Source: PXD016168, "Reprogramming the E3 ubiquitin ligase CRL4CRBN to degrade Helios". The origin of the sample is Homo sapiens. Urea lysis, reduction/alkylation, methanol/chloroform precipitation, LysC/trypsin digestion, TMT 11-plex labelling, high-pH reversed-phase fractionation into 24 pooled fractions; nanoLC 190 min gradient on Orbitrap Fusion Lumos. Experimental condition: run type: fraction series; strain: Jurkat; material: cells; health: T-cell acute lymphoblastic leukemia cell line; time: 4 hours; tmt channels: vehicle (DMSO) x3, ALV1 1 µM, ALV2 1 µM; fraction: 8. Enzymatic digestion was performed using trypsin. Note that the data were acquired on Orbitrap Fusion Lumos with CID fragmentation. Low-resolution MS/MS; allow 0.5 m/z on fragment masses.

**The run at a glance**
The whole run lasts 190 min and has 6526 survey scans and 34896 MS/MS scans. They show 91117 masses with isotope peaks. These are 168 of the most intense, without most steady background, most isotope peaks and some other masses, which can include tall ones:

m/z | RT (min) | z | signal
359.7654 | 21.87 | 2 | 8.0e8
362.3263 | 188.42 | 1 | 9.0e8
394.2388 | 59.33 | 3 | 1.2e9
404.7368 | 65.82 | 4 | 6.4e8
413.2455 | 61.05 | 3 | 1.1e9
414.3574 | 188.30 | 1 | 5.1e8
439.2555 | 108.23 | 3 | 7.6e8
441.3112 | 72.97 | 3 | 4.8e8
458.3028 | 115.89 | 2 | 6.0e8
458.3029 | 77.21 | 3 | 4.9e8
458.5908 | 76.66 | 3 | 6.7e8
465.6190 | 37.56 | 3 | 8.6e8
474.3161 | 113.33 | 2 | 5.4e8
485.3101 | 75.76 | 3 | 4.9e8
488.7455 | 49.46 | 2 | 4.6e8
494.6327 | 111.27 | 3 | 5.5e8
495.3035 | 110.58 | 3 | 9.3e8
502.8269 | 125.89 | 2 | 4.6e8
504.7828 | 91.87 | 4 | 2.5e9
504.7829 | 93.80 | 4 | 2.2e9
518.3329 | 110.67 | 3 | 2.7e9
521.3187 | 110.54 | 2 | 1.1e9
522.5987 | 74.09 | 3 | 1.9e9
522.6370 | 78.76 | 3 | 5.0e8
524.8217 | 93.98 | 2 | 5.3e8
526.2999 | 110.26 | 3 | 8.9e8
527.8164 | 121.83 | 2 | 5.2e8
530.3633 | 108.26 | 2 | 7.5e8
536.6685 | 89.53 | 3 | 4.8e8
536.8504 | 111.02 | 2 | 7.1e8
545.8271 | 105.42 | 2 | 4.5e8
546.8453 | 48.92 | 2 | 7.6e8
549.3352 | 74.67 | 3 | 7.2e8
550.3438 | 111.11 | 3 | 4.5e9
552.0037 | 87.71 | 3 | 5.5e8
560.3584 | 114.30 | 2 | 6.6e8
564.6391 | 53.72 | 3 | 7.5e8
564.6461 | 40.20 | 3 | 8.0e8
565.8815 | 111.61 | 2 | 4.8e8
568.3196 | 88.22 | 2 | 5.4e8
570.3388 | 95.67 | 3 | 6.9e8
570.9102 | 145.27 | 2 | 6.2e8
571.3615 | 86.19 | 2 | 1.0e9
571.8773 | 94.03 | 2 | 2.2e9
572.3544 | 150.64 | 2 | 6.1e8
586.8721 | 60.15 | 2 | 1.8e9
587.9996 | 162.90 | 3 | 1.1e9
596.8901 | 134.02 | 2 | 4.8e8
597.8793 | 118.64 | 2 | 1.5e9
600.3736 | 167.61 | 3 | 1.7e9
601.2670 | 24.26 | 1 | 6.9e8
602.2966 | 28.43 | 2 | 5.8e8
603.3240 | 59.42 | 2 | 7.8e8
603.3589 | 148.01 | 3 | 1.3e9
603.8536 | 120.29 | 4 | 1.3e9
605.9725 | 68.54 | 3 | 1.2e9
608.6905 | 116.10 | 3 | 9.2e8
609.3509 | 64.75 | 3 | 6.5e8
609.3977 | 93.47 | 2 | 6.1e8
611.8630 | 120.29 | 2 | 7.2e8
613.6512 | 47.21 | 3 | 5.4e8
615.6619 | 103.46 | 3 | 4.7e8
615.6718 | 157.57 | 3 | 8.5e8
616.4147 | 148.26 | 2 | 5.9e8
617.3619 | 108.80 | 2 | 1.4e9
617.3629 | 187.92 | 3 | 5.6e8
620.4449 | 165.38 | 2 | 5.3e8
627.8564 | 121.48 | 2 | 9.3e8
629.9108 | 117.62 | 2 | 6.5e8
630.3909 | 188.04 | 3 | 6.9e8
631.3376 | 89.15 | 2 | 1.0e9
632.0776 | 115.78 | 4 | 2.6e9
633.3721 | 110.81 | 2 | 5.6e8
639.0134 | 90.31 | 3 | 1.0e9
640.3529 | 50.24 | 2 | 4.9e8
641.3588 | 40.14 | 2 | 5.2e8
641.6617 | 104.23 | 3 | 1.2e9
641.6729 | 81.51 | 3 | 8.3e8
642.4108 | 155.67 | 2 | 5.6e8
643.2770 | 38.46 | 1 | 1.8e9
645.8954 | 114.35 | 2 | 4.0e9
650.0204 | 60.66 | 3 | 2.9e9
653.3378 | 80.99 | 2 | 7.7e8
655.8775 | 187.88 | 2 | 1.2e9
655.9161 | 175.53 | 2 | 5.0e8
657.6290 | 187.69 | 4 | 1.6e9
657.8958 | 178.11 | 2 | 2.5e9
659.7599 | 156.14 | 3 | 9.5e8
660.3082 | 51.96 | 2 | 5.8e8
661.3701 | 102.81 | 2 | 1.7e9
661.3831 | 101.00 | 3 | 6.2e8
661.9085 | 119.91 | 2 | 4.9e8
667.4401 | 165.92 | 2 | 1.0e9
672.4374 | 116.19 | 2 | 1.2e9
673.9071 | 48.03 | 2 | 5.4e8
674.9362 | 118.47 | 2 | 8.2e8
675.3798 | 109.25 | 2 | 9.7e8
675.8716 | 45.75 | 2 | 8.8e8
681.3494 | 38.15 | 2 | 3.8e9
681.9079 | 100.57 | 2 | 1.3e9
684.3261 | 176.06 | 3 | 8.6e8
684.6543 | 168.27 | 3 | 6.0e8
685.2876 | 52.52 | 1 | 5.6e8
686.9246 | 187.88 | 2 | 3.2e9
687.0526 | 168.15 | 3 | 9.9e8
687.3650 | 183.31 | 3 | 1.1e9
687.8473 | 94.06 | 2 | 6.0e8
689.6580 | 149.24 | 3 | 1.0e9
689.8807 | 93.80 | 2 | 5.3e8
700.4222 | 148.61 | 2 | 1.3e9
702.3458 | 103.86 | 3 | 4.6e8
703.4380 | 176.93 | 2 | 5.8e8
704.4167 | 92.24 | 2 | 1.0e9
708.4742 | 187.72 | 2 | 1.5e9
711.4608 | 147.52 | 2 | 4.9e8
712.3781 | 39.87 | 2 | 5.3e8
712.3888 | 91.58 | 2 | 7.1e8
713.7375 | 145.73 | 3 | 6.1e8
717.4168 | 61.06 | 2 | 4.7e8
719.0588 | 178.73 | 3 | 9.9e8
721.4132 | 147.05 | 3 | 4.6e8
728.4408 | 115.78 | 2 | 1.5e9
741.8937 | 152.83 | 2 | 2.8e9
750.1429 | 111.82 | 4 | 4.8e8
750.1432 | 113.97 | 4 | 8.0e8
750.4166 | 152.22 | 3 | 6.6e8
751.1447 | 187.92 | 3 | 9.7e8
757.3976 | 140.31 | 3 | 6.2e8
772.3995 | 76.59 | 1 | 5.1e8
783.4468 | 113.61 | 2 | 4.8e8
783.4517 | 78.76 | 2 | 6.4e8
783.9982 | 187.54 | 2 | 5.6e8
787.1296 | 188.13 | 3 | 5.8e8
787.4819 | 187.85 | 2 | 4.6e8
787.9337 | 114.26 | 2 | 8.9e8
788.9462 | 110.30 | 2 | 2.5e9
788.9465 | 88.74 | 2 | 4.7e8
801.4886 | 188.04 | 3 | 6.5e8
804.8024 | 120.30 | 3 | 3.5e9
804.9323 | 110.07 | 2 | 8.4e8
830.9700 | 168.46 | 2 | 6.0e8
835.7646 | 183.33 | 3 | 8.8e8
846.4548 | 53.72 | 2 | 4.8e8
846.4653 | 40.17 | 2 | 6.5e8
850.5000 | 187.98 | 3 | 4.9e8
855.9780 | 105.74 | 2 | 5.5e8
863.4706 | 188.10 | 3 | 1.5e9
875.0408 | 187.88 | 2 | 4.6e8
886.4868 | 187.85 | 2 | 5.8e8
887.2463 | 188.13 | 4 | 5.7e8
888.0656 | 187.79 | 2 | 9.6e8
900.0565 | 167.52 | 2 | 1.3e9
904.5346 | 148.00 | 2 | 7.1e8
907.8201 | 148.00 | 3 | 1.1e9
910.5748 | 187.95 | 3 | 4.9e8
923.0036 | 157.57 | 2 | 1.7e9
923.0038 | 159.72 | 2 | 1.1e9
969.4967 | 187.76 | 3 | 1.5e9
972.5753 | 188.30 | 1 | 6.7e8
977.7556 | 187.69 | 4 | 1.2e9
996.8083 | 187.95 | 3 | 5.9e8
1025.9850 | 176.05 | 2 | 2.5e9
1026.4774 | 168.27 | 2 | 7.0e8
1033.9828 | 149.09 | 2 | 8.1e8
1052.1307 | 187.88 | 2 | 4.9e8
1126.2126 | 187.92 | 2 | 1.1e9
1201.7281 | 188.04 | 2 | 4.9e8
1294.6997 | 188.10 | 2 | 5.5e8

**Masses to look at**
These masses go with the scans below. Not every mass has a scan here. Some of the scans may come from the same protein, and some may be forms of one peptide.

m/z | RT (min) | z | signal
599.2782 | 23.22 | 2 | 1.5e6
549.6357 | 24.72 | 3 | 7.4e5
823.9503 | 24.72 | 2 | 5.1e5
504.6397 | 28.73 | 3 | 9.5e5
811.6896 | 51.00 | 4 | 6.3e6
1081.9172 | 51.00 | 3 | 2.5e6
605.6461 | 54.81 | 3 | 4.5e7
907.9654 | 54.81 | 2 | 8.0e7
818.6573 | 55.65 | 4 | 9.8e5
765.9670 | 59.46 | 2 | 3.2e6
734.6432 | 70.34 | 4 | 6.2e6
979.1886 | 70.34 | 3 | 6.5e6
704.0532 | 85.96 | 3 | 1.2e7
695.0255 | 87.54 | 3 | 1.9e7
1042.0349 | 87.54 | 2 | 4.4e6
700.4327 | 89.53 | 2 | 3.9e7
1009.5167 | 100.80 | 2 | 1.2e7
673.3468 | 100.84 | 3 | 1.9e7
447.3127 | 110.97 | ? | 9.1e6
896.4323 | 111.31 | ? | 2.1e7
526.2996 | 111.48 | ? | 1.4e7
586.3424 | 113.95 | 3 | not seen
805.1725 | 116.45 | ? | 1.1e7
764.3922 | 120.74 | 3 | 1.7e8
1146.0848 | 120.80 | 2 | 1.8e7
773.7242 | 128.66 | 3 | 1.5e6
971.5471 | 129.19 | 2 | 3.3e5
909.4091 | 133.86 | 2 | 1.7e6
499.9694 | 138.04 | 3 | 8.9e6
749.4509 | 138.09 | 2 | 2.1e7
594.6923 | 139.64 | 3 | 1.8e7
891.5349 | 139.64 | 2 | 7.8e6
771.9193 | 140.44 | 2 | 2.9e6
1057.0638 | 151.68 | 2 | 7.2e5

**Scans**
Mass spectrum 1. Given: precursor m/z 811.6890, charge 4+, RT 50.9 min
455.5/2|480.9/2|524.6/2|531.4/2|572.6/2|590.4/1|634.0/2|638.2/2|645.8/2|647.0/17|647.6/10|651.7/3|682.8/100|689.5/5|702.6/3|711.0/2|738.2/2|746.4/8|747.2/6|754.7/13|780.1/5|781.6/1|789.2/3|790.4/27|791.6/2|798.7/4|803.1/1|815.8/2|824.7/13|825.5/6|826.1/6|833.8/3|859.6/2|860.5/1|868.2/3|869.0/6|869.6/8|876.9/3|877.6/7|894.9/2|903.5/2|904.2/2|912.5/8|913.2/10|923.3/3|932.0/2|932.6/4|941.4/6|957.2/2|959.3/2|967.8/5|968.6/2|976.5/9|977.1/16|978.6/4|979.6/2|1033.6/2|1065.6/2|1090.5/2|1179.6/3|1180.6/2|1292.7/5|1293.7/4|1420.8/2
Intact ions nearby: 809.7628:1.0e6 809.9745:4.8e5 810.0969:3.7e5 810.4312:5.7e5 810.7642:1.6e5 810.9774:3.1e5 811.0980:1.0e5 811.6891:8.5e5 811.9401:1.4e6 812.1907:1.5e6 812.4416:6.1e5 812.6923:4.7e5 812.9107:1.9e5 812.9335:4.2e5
First choice: (+229.16)-SLTSATSTSNIQSSASQPPRPQQGQVK(+229.16), confident, 99%
Protein: Nucleosome-remodeling factor subunit BPTF (BPTF, Q12830)
Fragment matches: 682.8: y(10)++, 746.4: y(11)++, 869.0: y(14)++, 912.5: y(15)++, 976.5: y(16)++, 689.5: b(5), 877.6: b(7), 978.6: b(8), 1065.6: b(9), 1179.6: b(10), 647.0: b(11)++, 754.7: b(13)++, 876.9: b(16)++, 824.7: b(15)-H2O++, 868.2: b(16)-H2O++, 932.0: b(17)-H2O++, 790.4: b(6) or y(12)++, 979.6: b(8) isotope, 1180.6: b(10) isotope

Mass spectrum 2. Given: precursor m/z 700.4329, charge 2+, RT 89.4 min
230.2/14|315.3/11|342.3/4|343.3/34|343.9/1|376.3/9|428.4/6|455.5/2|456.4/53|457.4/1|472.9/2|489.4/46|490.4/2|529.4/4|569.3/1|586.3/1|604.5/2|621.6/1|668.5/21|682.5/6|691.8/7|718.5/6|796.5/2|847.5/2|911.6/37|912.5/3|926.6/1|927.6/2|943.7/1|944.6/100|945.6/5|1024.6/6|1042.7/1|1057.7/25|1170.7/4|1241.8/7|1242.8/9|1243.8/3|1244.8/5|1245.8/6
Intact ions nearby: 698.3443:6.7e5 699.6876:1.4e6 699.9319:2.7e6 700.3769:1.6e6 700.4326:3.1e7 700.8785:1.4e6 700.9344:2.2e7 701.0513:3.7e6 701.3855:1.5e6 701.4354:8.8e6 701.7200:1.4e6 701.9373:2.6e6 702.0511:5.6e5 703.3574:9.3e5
First choice: (+229.16)-IIPENDIK(+229.16), confident, 99%
Protein: Nucleosome-remodeling factor subunit BPTF (BPTF, Q12830)
Fragment matches: 376.3: y(1), 489.4: y(2), 604.5: y(3), 718.5: y(4), 847.5: y(5), 944.6: y(6), 472.9: y(6)++, 1057.7: y(7), 529.4: y(7)++, 343.3: b(1), 456.4: b(2), 682.5: b(4), 796.5: b(5), 911.6: b(6), 1024.6: b(7), 927.6: y(6)-NH3, 315.3: a(1), 428.4: a(2), 457.4: b(2) isotope, 490.4: y(2) isotope, 912.5: b(6) isotope, 945.6: y(6) isotope

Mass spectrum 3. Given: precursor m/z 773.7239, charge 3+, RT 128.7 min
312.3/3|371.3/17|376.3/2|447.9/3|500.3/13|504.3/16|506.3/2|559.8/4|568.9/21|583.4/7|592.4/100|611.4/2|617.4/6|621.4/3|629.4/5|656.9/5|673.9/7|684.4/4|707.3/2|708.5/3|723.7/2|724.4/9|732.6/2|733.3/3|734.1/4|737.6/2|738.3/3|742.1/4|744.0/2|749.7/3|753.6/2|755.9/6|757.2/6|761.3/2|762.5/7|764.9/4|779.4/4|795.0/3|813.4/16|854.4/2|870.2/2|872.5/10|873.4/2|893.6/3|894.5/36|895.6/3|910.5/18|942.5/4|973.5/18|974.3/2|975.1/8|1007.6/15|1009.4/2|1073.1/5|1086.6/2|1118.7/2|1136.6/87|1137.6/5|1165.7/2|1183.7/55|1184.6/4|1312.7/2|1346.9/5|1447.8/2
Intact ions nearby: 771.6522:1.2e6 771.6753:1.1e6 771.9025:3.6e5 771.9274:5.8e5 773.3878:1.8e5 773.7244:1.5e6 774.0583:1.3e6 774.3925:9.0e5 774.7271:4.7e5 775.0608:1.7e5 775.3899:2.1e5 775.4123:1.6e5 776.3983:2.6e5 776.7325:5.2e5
First choice: (+229.16)-YIDSADLEPITS(+27.99)QEEPVR, probable, 90%
Protein: CTP synthase 1 (CTPS1, P17812)
Fragment matches: 371.3: y(3), 500.3: y(4), 629.4: y(5), 872.5: y(7), 973.5: y(8), 1086.6: y(9), 1183.7: y(10), 592.4: y(10)++, 1312.7: y(11), 656.9: y(11)++, 506.3: b(2), 621.4: b(3), 708.5: b(4), 779.4: b(5), 894.5: b(6), 1007.6: b(7), 504.3: b(7)++, 1136.6: b(8), 568.9: b(8)++, 617.4: b(9)++, 1346.9: b(10), 673.9: b(10)++, 1447.8: b(11), 724.4: b(11)++, 910.5: b(14)++, 975.1: b(15)++, 1073.1: b(17)++, 611.4: y(5)-H2O, 854.4: y(7)-H2O, 1165.7: y(10)-H2O, 1118.7: b(8)-H2O, 873.4: y(7) isotope, 895.6: b(6) isotope, 1137.6: b(8) isotope, 1184.6: y(10) isotope

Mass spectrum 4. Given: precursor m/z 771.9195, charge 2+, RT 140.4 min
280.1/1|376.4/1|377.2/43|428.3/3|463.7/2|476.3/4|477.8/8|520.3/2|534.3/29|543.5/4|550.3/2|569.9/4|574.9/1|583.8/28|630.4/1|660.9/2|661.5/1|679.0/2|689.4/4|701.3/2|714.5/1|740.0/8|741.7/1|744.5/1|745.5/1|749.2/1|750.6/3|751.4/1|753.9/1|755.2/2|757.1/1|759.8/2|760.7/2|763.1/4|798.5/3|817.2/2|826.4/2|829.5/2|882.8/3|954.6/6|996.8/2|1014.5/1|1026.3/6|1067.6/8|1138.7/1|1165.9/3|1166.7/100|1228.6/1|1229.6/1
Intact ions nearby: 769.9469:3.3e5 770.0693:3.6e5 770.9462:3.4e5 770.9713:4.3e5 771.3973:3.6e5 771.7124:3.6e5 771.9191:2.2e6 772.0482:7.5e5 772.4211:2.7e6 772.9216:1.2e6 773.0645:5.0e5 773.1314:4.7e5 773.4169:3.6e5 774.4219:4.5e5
First choice: (+229.16)-LC(+57.02)SAHGVLVPGGF, confident, 99%
Protein: CTP synthase 1 (CTPS1, P17812)
Fragment matches: 280.1: y(3), 377.2: y(4), 476.3: y(5), 798.5: b(5), 428.3: b(6)++, 954.6: b(7), 1067.6: b(8), 534.3: b(8)++, 1166.7: b(9), 583.8: b(9)++, 689.4: b(12)++, 763.1: precursor-H2O++

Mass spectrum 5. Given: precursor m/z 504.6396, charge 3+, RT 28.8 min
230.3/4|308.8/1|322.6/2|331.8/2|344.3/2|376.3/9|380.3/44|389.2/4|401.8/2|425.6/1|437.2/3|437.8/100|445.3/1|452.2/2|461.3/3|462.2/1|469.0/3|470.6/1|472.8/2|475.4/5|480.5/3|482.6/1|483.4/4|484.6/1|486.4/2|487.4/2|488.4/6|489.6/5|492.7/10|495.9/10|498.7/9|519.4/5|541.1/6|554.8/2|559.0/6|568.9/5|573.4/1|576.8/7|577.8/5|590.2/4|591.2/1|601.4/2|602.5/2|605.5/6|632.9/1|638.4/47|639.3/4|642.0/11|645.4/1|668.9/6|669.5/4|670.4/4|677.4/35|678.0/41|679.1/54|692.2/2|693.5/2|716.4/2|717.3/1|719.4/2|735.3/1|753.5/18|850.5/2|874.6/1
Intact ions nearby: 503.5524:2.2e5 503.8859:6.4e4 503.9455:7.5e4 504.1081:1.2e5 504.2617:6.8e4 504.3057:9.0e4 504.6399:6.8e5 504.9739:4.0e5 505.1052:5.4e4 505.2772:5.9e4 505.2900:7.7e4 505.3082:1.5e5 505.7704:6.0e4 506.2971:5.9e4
First choice: (+229.16)-GK(+229.16)DDYVK(+229.16), confident, 98%
Protein: Glutathione S-transferase P (GSTP1, P09211)
Fragment matches: 376.3: y(1), 475.4: y(2), 638.4: y(3), 753.5: y(4), 380.3: b(3)++, 437.8: b(4)++, 519.4: b(5)++, 568.9: b(6)++, 498.7: precursor-H2O+++, 639.3: y(3) isotope

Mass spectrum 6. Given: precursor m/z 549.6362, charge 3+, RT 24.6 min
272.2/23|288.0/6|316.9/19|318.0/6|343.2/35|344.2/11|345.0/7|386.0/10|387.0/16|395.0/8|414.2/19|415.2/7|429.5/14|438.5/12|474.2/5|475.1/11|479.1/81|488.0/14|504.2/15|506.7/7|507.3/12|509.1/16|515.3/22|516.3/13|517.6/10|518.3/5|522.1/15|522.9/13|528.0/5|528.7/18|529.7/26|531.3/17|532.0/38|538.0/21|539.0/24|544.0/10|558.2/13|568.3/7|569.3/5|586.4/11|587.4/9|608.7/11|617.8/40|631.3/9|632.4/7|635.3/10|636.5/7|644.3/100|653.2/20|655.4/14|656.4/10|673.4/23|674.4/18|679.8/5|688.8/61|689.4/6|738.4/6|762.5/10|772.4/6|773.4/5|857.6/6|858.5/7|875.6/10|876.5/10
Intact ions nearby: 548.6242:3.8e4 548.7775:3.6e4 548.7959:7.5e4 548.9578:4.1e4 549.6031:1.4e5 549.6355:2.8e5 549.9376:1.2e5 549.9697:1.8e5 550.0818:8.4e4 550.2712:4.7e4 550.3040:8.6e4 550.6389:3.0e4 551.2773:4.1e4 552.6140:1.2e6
First choice: (+229.16)-SPTTTASVSATAAPR, confident, 99%
Protein: ETS-related transcription factor Elf-2 (ELF2, Q15723)
Fragment matches: 272.2: y(2), 343.2: y(3), 586.4: y(6), 673.4: y(7), 772.4: y(8), 387.0: y(8)++, 875.6: b(7), 438.5: b(7)++, 488.0: b(8)++, 531.3: b(9)++, 688.8: b(13)++, 568.3: y(6)-H2O, 857.6: b(7)-H2O, 479.1: b(8)-H2O++, 689.4: a(5), 414.2: y(4) or b(2), 515.3: y(5) or b(3), 617.8: y(13)++ or b(11)++, 544.0: precursor-H2O+++

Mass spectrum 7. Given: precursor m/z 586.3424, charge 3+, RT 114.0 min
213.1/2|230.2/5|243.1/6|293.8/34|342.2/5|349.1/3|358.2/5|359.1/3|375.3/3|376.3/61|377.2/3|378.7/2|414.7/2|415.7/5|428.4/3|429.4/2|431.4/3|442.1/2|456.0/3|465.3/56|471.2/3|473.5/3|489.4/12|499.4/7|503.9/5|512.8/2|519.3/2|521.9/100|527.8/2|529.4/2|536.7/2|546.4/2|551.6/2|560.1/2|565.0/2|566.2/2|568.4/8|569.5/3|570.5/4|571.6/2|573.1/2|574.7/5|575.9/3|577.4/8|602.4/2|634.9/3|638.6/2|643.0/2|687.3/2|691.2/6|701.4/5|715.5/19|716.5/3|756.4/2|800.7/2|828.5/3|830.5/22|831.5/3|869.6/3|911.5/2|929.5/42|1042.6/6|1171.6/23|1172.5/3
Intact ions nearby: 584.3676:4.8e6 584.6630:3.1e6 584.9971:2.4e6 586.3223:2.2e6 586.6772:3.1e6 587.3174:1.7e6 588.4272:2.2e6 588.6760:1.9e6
First choice: (+229.16)-EQDVEVLEPLK(+229.16), confident, 99%
Protein: Nucleosome-remodeling factor subunit BPTF (BPTF, Q12830)
Fragment matches: 376.3: y(1), 489.4: y(2), 293.8: y(3)++, 715.5: y(4), 828.5: y(5), 414.7: y(5)++, 602.4: b(3), 701.4: b(4), 830.5: b(5), 415.7: b(5)++, 929.5: b(6), 465.3: b(6)++, 1042.6: b(7), 521.9: b(7)++, 1171.6: b(8), 634.9: b(9)++, 568.4: y(3)-H2O, 577.4: b(8)-H2O++, 377.2: y(1) isotope, 716.5: y(4) isotope, 831.5: b(5) isotope, 1172.5: b(8) isotope

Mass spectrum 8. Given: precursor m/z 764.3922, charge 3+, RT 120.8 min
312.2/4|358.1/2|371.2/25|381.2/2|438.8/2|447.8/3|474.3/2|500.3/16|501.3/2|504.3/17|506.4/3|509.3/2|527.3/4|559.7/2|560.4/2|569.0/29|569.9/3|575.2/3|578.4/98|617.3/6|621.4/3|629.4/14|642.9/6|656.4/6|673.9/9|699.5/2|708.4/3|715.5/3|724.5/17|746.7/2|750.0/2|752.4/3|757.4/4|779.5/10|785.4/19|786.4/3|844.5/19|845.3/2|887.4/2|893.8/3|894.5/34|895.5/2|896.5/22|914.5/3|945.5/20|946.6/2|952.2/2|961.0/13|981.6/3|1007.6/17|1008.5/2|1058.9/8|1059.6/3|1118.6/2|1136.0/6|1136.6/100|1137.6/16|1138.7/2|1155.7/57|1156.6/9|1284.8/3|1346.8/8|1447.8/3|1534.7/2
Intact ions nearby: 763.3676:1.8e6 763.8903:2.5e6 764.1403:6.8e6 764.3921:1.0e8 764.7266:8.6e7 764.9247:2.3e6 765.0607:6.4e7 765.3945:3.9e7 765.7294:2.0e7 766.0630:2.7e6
Compared with scan 3, this peptide measures about 28.00 Da lighter. Shared peaks include scan 3's b(9)++, b(10), b(10)++, b(11), b(11)++, y(3), y(4) and y(5). Moved by the same mass, divided by the ion's charge: that scan's b(14)++ to 896.5, b(15)++ to 961.0, b(17)++ to 1058.9, y(7) to 844.5, y(8) to 945.5.
First choice: (+229.16)-YIDSADLEPITSQEEPVR, confident, 99%
Protein: CTP synthase 1 (CTPS1, P17812)
Fragment matches: 371.2: y(3), 500.3: y(4), 629.4: y(5), 757.4: y(6), 844.5: y(7), 945.5: y(8), 1155.7: y(10), 578.4: y(10)++, 1284.8: y(11), 642.9: y(11)++, 893.8: y(16)++, 506.4: b(2), 621.4: b(3), 708.4: b(4), 779.5: b(5), 894.5: b(6), 447.8: b(6)++, 1007.6: b(7), 504.3: b(7)++, 1136.6: b(8), 569.0: b(8)++, 617.3: b(9)++, 1346.8: b(10), 673.9: b(10)++, 1447.8: b(11), 724.5: b(11)++, 896.5: b(14)++, 961.0: b(15)++, 1058.9: b(17)++, 715.5: b(11)-H2O++, 501.3: y(4) isotope, 845.3: y(7) isotope, 895.5: b(6) isotope, 946.6: y(8) isotope, 1008.5: b(7) isotope, 1137.6: b(8) isotope, 1156.6: y(10) isotope

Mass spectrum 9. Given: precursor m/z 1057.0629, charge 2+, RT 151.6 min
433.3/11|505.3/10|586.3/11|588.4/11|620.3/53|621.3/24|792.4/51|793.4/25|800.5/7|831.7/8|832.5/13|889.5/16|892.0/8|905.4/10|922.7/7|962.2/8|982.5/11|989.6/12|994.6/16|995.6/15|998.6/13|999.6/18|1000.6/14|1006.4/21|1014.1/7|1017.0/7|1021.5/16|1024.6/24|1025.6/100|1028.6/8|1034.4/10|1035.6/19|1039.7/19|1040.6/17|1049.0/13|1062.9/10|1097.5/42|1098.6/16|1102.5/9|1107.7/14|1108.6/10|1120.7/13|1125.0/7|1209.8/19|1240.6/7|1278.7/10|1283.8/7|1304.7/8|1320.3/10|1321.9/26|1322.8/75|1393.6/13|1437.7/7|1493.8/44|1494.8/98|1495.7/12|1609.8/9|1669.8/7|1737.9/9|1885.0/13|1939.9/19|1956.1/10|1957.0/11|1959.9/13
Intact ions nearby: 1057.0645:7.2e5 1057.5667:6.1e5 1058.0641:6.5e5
First choice: (+229.16)-FQDGDLTLYQSNTILR, probable, 90%
Protein: Glutathione S-transferase P (GSTP1, P09211)
Fragment matches: 831.7: y(7), 994.6: y(8), 1107.7: y(9), 1321.9: y(11), 1493.8: y(13), 505.3: b(2), 620.3: b(3), 792.4: b(5), 905.4: b(6), 1304.7: y(11)-NH3, 989.6: b(7)-NH3, 1102.5: b(8)-NH3, 621.3: b(3) isotope, 793.4: b(5) isotope, 1108.6: y(9) isotope

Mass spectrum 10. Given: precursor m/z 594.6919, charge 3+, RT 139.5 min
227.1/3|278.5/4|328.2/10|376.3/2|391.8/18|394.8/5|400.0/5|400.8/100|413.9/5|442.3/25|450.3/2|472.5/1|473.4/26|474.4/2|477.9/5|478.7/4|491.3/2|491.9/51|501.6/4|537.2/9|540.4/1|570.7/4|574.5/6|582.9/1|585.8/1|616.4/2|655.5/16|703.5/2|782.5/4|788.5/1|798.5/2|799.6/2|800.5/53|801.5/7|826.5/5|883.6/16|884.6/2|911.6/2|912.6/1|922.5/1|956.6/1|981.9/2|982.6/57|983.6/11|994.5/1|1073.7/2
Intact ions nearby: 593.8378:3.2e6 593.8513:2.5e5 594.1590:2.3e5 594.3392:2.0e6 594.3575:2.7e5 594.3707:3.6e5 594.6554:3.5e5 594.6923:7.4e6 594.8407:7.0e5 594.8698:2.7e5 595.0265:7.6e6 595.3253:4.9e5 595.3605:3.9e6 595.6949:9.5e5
First choice: (+229.16)-IIC(+57.02)PIGVPETPK(+229.16), confident, 99%
Protein: Nucleosome-remodeling factor subunit BPTF (BPTF, Q12830)
Fragment matches: 473.4: y(2), 574.5: y(3), 800.5: y(5), 400.8: y(5)++, 956.6: y(7), 616.4: b(3), 826.5: b(5), 413.9: b(5)++, 883.6: b(6), 442.3: b(6)++, 982.6: b(7), 491.9: b(7)++, 782.5: y(5)-H2O, 391.8: y(5)-H2O++, 474.4: y(2) isotope, 801.5: y(5) isotope, 884.6: b(6) isotope, 983.6: b(7) isotope

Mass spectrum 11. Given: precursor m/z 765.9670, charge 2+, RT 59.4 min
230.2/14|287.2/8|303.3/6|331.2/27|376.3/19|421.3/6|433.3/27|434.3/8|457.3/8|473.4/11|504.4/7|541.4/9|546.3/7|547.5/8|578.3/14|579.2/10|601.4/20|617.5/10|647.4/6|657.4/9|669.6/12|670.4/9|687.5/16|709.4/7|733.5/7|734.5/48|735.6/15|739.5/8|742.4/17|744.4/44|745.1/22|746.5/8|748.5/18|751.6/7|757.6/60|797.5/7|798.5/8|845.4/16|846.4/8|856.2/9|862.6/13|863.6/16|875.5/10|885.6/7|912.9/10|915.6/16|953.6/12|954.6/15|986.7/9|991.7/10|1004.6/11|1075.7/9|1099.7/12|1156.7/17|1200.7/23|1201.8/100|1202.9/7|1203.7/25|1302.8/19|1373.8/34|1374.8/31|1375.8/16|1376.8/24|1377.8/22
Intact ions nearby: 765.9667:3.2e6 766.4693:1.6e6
First choice: (+229.16)-TPLQQSTLGK(+229.16), confident, 99%
Protein: Nucleosome-remodeling factor subunit BPTF (BPTF, Q12830)
Fragment matches: 376.3: y(1), 433.3: y(2), 546.3: y(3), 647.4: y(4), 734.5: y(5), 862.6: y(6), 1200.7: y(9), 331.2: b(1), 541.4: b(3), 669.6: b(4), 797.5: b(5), 303.3: a(1), 434.3: y(2) isotope, 735.6: y(5) isotope

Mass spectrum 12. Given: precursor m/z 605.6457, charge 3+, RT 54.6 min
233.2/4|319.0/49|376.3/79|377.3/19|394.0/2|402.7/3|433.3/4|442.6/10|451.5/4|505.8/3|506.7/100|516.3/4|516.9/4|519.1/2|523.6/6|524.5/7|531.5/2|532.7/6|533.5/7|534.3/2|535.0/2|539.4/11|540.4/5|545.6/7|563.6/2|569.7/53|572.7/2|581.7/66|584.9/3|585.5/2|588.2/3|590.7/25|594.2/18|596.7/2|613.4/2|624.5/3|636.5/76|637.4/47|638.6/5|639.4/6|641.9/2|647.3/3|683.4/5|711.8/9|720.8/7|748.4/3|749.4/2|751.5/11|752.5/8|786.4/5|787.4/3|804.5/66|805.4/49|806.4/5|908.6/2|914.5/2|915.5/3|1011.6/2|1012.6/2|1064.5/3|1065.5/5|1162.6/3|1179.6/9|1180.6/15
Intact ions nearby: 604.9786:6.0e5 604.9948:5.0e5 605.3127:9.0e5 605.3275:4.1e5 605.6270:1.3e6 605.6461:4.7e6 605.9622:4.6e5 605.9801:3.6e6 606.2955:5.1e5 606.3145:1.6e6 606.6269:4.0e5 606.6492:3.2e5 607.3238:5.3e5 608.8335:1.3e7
First choice: (+229.16)-ATEDGTPYDPYK(+229.16), confident, 99%
Protein: Oxysterol-binding protein 1 (OSBP, P22059)
Fragment matches: 376.3: y(1), 539.4: y(2), 636.5: y(3), 319.0: y(3)++, 751.5: y(4), 914.5: y(5), 1011.6: y(6), 506.7: y(6)++, 585.5: y(8)++, 531.5: b(3), 804.5: b(6), 402.7: b(6)++, 1064.5: b(8), 1179.6: b(9), 590.7: b(9)++, 786.4: b(6)-H2O, 442.6: b(7)-H2O++, 377.3: y(1) isotope, 540.4: y(2) isotope

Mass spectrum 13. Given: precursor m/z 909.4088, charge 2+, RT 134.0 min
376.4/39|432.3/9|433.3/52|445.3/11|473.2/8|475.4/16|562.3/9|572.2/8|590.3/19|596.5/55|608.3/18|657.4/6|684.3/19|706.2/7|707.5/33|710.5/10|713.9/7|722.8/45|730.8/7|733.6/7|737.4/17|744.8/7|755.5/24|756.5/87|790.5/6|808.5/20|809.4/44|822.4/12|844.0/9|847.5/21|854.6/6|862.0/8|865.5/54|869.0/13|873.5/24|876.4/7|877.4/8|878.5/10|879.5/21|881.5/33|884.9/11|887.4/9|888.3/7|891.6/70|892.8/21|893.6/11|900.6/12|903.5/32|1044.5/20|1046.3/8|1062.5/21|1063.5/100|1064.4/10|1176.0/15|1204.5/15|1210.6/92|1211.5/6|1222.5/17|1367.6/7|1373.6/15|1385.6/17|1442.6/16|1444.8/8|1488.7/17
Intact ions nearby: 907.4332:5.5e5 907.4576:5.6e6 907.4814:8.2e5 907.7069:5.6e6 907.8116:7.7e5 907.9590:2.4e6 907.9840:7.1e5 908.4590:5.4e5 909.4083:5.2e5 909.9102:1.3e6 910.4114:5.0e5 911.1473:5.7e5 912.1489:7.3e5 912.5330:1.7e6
First choice: TVEDYFC(+57.02)FC(+57.02)YGK(+229.16), confident, 99%
Protein: General transcription factor II-I (GTF2I, P78347)
Fragment matches: 376.4: y(1), 433.3: y(2), 596.5: y(3), 756.5: y(4), 903.5: y(5), 1063.5: y(6), 1210.6: y(7), 1373.6: y(8), 1488.7: y(9), 744.8: y(9)++, 809.4: y(10)++, 445.3: b(4), 608.3: b(5), 755.5: b(6), 1062.5: b(8), 1222.5: b(9), 1385.6: b(10), 1442.6: b(11), 590.3: b(5)-H2O, 737.4: b(6)-H2O, 1044.5: b(8)-H2O, 1204.5: b(9)-H2O, 1367.6: b(10)-H2O, 887.4: a(7), 900.6: precursor-H2O++, 1064.4: y(6) isotope, 1211.5: y(7) isotope

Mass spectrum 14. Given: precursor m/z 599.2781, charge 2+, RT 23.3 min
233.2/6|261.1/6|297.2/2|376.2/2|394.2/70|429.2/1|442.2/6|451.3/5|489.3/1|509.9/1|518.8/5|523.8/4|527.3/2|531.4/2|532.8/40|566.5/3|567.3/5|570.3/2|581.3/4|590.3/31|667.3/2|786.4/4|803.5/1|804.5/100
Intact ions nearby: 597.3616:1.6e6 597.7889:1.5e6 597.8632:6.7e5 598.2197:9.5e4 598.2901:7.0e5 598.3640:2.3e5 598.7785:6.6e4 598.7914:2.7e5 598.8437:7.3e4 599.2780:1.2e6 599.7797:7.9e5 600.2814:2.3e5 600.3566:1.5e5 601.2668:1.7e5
Relative to scan 12, the neutral mass is about 617.37 Da lighter. The peaks in common include scan 12's b(3) and b(6). Moved by the same mass: scan 12's y(5) to 297.2 (y(2) here), y(6) to 394.2 (y(3) here).
First choice: (+229.16)-ATEDGTPYD, likely, 70%; another sequence or form, unlikely, 30%
Protein: Oxysterol-binding protein 1 (OSBP, P22059), if the peptide is right
Fragment matches: 297.2: y(2), 394.2: y(3), 667.3: y(6), 531.4: b(3), 804.5: b(6), 376.2: y(3)-H2O, 786.4: b(6)-H2O, 590.3: precursor-H2O++

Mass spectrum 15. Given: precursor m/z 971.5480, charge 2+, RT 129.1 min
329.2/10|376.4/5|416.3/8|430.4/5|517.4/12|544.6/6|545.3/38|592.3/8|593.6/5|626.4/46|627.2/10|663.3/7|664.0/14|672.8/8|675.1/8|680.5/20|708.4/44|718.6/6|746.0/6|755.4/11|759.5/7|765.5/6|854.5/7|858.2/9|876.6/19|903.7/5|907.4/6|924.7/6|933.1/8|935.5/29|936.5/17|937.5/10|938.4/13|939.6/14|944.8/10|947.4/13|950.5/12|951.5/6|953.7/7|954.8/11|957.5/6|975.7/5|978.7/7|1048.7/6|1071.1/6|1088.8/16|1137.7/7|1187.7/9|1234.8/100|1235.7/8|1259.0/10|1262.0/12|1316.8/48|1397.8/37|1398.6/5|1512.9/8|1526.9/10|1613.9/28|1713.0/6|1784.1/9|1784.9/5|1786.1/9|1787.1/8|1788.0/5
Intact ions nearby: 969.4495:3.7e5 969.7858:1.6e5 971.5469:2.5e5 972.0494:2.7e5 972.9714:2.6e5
First choice: (+229.16)-VSEYPAVIVEPVPSAR, confident, 99%
Protein: ETS-related transcription factor Elf-2 (ELF2, Q15723)
Fragment matches: 430.4: y(4), 626.4: y(6), 755.4: y(7), 854.5: y(8), 1137.7: y(11), 1234.8: y(12), 1397.8: y(13), 1526.9: y(14), 1613.9: y(15), 329.2: b(1), 416.3: b(2), 545.3: b(3), 708.4: b(4), 876.6: b(6), 975.7: b(7), 1088.8: b(8), 1187.7: b(9), 1316.8: b(10), 1512.9: b(12), 950.5: y(9)-NH3, 1048.7: y(10)-H2O, 957.5: b(7)-H2O, 517.4: a(3), 680.5: a(4), 627.2: y(6) isotope, 951.5: y(9)-NH3 isotope, 1235.7: y(12) isotope

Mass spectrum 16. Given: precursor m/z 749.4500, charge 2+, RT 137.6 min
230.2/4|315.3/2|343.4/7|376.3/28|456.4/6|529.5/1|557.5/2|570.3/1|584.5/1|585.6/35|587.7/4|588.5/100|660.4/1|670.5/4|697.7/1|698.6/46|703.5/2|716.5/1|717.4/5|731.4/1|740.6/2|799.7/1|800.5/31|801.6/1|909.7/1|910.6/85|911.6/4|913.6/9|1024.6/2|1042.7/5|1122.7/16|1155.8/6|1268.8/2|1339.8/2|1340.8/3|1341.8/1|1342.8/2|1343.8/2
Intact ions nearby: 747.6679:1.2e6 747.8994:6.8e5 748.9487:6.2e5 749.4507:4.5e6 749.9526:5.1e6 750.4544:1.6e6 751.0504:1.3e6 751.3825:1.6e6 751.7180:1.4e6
First choice: (+229.16)-LLEIPDPDK(+229.16), confident, 99%
Protein: Nuclear factor NF-kappa-B p105 subunit (NFKB1, P19838)
Fragment matches: 376.3: y(1), 588.5: y(3), 800.5: y(5), 913.6: y(6), 1042.7: y(7), 1155.8: y(8), 343.4: b(1), 456.4: b(2), 585.6: b(3), 698.6: b(4), 910.6: b(6), 1122.7: b(8), 1024.6: y(7)-H2O, 315.3: a(1), 557.5: a(3), 670.5: a(4), 740.6: precursor-H2O++, 801.6: y(5) isotope, 911.6: b(6) isotope

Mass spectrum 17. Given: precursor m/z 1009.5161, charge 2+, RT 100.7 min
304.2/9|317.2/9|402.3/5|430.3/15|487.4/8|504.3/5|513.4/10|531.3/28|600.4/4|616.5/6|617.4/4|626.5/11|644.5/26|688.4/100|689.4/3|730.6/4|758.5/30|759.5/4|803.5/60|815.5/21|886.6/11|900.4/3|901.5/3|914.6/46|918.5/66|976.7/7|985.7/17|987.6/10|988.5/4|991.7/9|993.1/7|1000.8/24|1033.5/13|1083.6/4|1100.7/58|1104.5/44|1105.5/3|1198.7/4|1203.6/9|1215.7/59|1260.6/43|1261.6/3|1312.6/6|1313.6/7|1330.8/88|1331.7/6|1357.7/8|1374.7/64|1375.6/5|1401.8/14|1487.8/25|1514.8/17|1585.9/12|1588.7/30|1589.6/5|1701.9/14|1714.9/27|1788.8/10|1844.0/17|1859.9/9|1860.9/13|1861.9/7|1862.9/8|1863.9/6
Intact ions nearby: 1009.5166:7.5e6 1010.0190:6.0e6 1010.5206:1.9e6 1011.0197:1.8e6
First choice: (+229.16)-SLTINGVADDDALAEER, confident, 99%
Protein: DnaJ homolog subfamily B member 6 (DNAJB6, O75190)
Fragment matches: 304.2: y(2), 504.3: y(4), 617.4: y(5), 688.4: y(6), 803.5: y(7), 918.5: y(8), 1033.5: y(9), 1104.5: y(10), 1203.6: y(11), 1260.6: y(12), 1374.7: y(13), 1487.8: y(14), 1588.7: y(15), 1701.9: y(16), 317.2: b(1), 430.3: b(2), 531.3: b(3), 644.5: b(4), 758.5: b(5), 815.5: b(6), 914.6: b(7), 985.7: b(8), 1100.7: b(9), 1215.7: b(10), 1330.8: b(11), 1401.8: b(12), 1514.8: b(13), 1585.9: b(14), 1714.9: b(15), 1844.0: b(16), 600.4: y(5)-NH3, 900.4: y(8)-H2O, 1357.7: y(13)-NH3, 513.4: b(3)-H2O, 626.5: b(4)-H2O, 1083.6: b(9)-NH3, 1198.7: b(10)-NH3, 1312.6: b(11)-H2O, 1313.6: b(11)-NH3, 402.3: a(2), 616.5: a(4), 730.6: a(5), 886.6: a(7), 1000.8: precursor-H2O++, 689.4: y(6) isotope, 759.5: b(5) isotope, 1105.5: y(10) isotope, 1261.6: y(12) isotope, 1331.7: b(11) isotope, 1375.6: y(13) isotope, 1589.6: y(15) isotope

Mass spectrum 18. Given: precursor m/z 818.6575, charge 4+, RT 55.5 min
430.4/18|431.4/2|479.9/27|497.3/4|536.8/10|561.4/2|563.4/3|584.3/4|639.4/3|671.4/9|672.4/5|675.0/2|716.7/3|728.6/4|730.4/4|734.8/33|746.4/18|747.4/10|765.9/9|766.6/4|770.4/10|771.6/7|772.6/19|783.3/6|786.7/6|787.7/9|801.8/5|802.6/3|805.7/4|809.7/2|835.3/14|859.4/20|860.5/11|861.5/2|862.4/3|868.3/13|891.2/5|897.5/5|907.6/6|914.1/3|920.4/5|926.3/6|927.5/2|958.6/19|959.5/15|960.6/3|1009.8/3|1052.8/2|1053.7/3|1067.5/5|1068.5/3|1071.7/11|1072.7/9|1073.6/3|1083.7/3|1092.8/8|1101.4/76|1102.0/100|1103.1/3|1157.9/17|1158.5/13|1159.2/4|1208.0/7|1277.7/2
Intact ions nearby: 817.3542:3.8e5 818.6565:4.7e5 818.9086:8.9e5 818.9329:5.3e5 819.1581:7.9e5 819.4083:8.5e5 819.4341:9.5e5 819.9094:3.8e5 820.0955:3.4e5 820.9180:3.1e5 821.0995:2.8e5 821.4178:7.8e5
First choice: (+229.16)-ESDGQLVLPSTPAHTHSDEDGVVSSPPQR, confident, 99%
Protein: Guanine nucleotide exchange protein SMCR8 (SMCR8, Q8TEV9)
Fragment matches: 497.3: y(4), 584.3: y(5), 671.4: y(6), 770.4: y(7), 1101.4: y(21)++, 734.8: y(21)+++, 1157.9: y(22)++, 561.4: b(3), 746.4: b(5), 859.4: b(6), 430.4: b(6)++, 479.9: b(7)++, 1071.7: b(8), 1053.7: b(8)-H2O, 958.6: y(18)++ or b(7), 672.4: y(6) isotope, 747.4: b(5) isotope, 771.6: y(7) isotope, 860.5: b(6) isotope

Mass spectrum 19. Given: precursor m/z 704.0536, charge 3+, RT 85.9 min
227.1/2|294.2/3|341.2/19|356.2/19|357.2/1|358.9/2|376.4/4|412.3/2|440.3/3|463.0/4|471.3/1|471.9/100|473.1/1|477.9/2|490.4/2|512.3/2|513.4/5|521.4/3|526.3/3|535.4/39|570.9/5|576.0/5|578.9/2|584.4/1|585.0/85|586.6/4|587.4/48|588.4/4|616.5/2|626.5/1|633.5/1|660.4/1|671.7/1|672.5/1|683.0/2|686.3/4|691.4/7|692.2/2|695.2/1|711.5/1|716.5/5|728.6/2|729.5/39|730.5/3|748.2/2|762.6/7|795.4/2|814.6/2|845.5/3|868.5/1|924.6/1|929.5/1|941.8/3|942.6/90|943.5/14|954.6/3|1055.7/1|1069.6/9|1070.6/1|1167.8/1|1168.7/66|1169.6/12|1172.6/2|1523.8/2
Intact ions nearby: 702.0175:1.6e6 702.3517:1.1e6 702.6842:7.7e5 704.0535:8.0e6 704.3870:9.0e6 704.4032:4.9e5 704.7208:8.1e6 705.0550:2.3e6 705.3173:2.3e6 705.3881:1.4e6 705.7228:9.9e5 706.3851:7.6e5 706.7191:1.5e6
First choice: (+229.16)-VASELPQDVPEEPNK(+229.16), confident, 99%
Protein: Nucleosome-remodeling factor subunit BPTF (BPTF, Q12830)
Fragment matches: 376.4: y(1), 490.4: y(2), 587.4: y(3), 294.2: y(3)++, 716.5: y(4), 358.9: y(4)++, 845.5: y(5), 942.6: y(6), 471.9: y(6)++, 521.4: y(7)++, 691.4: y(10)++, 616.5: b(4), 729.5: b(5), 954.6: b(7), 1069.6: b(8), 535.4: b(8)++, 1168.7: b(9), 585.0: b(9)++, 1523.8: b(12), 762.6: b(12)++, 356.2: b(5)-H2O++, 526.3: b(8)-H2O++, 576.0: b(9)-H2O++, 730.5: b(5) isotope, 943.5: y(6) isotope, 1070.6: b(8) isotope, 1169.6: b(9) isotope

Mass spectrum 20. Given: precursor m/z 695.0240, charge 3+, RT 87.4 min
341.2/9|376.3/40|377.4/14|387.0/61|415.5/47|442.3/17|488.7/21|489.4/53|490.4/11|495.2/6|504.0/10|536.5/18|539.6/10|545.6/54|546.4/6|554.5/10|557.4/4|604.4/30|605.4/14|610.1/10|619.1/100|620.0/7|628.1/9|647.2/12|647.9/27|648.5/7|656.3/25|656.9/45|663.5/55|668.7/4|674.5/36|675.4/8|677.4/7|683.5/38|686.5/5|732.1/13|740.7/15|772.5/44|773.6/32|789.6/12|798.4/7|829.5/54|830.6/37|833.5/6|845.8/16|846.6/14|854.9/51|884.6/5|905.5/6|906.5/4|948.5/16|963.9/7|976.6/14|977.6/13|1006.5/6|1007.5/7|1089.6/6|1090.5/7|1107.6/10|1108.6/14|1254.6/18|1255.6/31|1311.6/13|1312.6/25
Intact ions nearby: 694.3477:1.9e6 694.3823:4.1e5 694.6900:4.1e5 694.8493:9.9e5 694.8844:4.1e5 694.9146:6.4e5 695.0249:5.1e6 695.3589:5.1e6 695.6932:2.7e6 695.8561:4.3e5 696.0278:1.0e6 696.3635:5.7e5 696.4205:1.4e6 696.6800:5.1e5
First choice: (+229.16)-EEDTSNTTFGPADLK(+229.16), confident, 99%
Protein: Nucleosome-remodeling factor subunit BPTF (BPTF, Q12830)
Fragment matches: 376.3: y(1), 489.4: y(2), 604.4: y(3), 675.4: y(4), 772.5: y(5), 387.0: y(5)++, 829.5: y(6), 415.5: y(6)++, 976.6: y(7), 488.7: y(7)++, 539.6: y(8)++, 905.5: b(6), 1006.5: b(7), 504.0: b(7)++, 1107.6: b(8), 554.5: b(8)++, 1254.6: b(9), 628.1: b(9)++, 1311.6: b(10), 656.3: b(10)++, 686.5: b(4)-H2O, 1089.6: b(8)-H2O, 1090.5: b(8)-NH3, 545.6: b(8)-H2O++, 647.2: y(10)++ or b(10)-H2O++, 740.7: b(12)++ or y(12)++, 377.4: y(1) isotope, 490.4: y(2) isotope, 605.4: y(3) isotope, 830.6: y(6) isotope, 906.5: b(6) isotope

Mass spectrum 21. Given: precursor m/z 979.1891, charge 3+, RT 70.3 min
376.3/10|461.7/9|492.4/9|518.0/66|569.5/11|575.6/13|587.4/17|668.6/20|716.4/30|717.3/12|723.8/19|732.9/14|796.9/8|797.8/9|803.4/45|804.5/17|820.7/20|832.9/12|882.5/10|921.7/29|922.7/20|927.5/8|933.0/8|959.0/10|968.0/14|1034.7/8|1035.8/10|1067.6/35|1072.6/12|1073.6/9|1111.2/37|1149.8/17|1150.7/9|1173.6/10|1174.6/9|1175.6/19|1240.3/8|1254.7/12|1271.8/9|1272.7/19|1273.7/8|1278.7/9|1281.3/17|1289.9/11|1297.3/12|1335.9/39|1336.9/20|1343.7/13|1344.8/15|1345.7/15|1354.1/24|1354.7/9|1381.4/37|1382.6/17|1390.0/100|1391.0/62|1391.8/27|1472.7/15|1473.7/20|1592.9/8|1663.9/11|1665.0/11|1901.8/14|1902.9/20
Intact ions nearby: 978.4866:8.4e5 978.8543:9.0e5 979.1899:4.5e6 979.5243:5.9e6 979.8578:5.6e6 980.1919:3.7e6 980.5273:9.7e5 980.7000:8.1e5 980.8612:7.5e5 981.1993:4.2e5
First choice: (+229.16)-NNEESPTATVAEQGEDITSK(+229.16)K(+229.16), confident, 99%
Protein: Peptidyl-prolyl cis-trans isomerase FKBP5 (FKBP5, Q13451)
Fragment matches: 376.3: y(1), 820.7: y(3), 921.7: y(4), 1034.7: y(5), 518.0: y(5)++, 1149.8: y(6), 575.6: y(6)++, 1278.7: y(7), 1335.9: y(8), 668.6: y(8)++, 1592.9: y(10), 796.9: y(10)++, 1663.9: y(11), 832.9: y(11)++, 933.0: y(13)++, 968.0: y(14)++, 587.4: b(3), 716.4: b(4), 803.4: b(5), 1072.6: b(8), 1173.6: b(9), 1272.7: b(10), 1343.7: b(11), 1472.7: b(12), 1901.8: b(16), 1254.7: b(10)-H2O, 1271.8: b(20)-H2O++, 882.5: b(6)-H2O or y(12)++, 717.3: b(4) isotope, 804.5: b(5) isotope, 922.7: y(4) isotope, 1073.6: b(8) isotope, 1150.7: y(6) isotope, 1174.6: b(9) isotope, 1273.7: b(10) isotope, 1336.9: y(8) isotope, 1665.0: y(11) isotope

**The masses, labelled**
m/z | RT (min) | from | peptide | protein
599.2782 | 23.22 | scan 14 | (+229.16)-ATEDGTPYD (uncertain) | OSBP, if the peptide is right
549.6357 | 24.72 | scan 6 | (+229.16)-SPTTTASVSATAAPR | ELF2
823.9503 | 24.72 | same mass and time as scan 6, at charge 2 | (+229.16)-SPTTTASVSATAAPR | ELF2
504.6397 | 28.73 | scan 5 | (+229.16)-GK(+229.16)DDYVK(+229.16) | GSTP1
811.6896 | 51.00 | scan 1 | (+229.16)-SLTSATSTSNIQSSASQPPRPQQGQVK(+229.16) | BPTF
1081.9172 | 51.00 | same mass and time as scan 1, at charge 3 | (+229.16)-SLTSATSTSNIQSSASQPPRPQQGQVK(+229.16) | BPTF
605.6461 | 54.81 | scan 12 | (+229.16)-ATEDGTPYDPYK(+229.16) | OSBP
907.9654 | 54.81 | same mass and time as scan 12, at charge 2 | (+229.16)-ATEDGTPYDPYK(+229.16) | OSBP
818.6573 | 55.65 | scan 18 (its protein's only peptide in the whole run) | (+229.16)-ESDGQLVLPSTPAHTHSDEDGVVSSPPQR | SMCR8 (rests on one peptide)
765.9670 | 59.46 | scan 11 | (+229.16)-TPLQQSTLGK(+229.16) | BPTF
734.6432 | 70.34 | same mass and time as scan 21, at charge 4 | (+229.16)-NNEESPTATVAEQGEDITSK(+229.16)K(+229.16) | FKBP5
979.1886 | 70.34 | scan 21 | (+229.16)-NNEESPTATVAEQGEDITSK(+229.16)K(+229.16) | FKBP5
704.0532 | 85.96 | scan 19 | (+229.16)-VASELPQDVPEEPNK(+229.16) | BPTF
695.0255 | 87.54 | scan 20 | (+229.16)-EEDTSNTTFGPADLK(+229.16) | BPTF
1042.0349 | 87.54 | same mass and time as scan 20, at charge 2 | (+229.16)-EEDTSNTTFGPADLK(+229.16) | BPTF
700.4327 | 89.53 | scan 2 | (+229.16)-IIPENDIK(+229.16) | BPTF
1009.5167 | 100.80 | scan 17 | (+229.16)-SLTINGVADDDALAEER | DNAJB6
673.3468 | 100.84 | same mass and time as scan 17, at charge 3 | (+229.16)-SLTINGVADDDALAEER | DNAJB6
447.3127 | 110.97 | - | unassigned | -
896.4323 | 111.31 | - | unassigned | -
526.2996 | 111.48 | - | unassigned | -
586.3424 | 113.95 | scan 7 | (+229.16)-EQDVEVLEPLK(+229.16) | BPTF
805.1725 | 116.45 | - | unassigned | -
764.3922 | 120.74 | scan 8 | (+229.16)-YIDSADLEPITSQEEPVR | CTPS1
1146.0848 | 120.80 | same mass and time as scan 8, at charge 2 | (+229.16)-YIDSADLEPITSQEEPVR | CTPS1
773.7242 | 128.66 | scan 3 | (+229.16)-YIDSADLEPITS(+27.99)QEEPVR | CTPS1
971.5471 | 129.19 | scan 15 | (+229.16)-VSEYPAVIVEPVPSAR | ELF2
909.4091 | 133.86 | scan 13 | TVEDYFC(+57.02)FC(+57.02)YGK(+229.16) | GTF2I
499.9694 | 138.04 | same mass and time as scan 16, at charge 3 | (+229.16)-LLEIPDPDK(+229.16) | NFKB1
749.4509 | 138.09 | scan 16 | (+229.16)-LLEIPDPDK(+229.16) | NFKB1
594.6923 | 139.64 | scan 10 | (+229.16)-IIC(+57.02)PIGVPETPK(+229.16) | BPTF
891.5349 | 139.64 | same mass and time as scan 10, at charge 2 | (+229.16)-IIC(+57.02)PIGVPETPK(+229.16) | BPTF
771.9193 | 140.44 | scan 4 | (+229.16)-LC(+57.02)SAHGVLVPGGF | CTPS1
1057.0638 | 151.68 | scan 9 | (+229.16)-FQDGDLTLYQSNTILR | GSTP1

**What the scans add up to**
- Scans 1, 2, 7, 10, 11, 19 and 20: 7 peptides of Nucleosome-remodeling factor subunit BPTF (BPTF, Q12830). These scans cover residues 297-311, 675-689, 1449-1459, 1572-1579, 1967-1978, 2192-2201 and 2246-2272 of its 3046 residues.
- Scans 3, 4 and 8: 2 peptides of CTP synthase 1 (CTPS1, P17812). These scans cover residues 336-353 and 361-373 of its 591 residues.
- Scans 5 and 9: 2 peptides of Glutathione S-transferase P (GSTP1, P09211). These scans cover residues 56-71 and 115-121 of its 210 residues.
- Scans 6 and 15: 2 peptides of ETS-related transcription factor Elf-2 (ELF2, Q15723). These scans cover residues 29-44 and 372-386 of its 593 residues.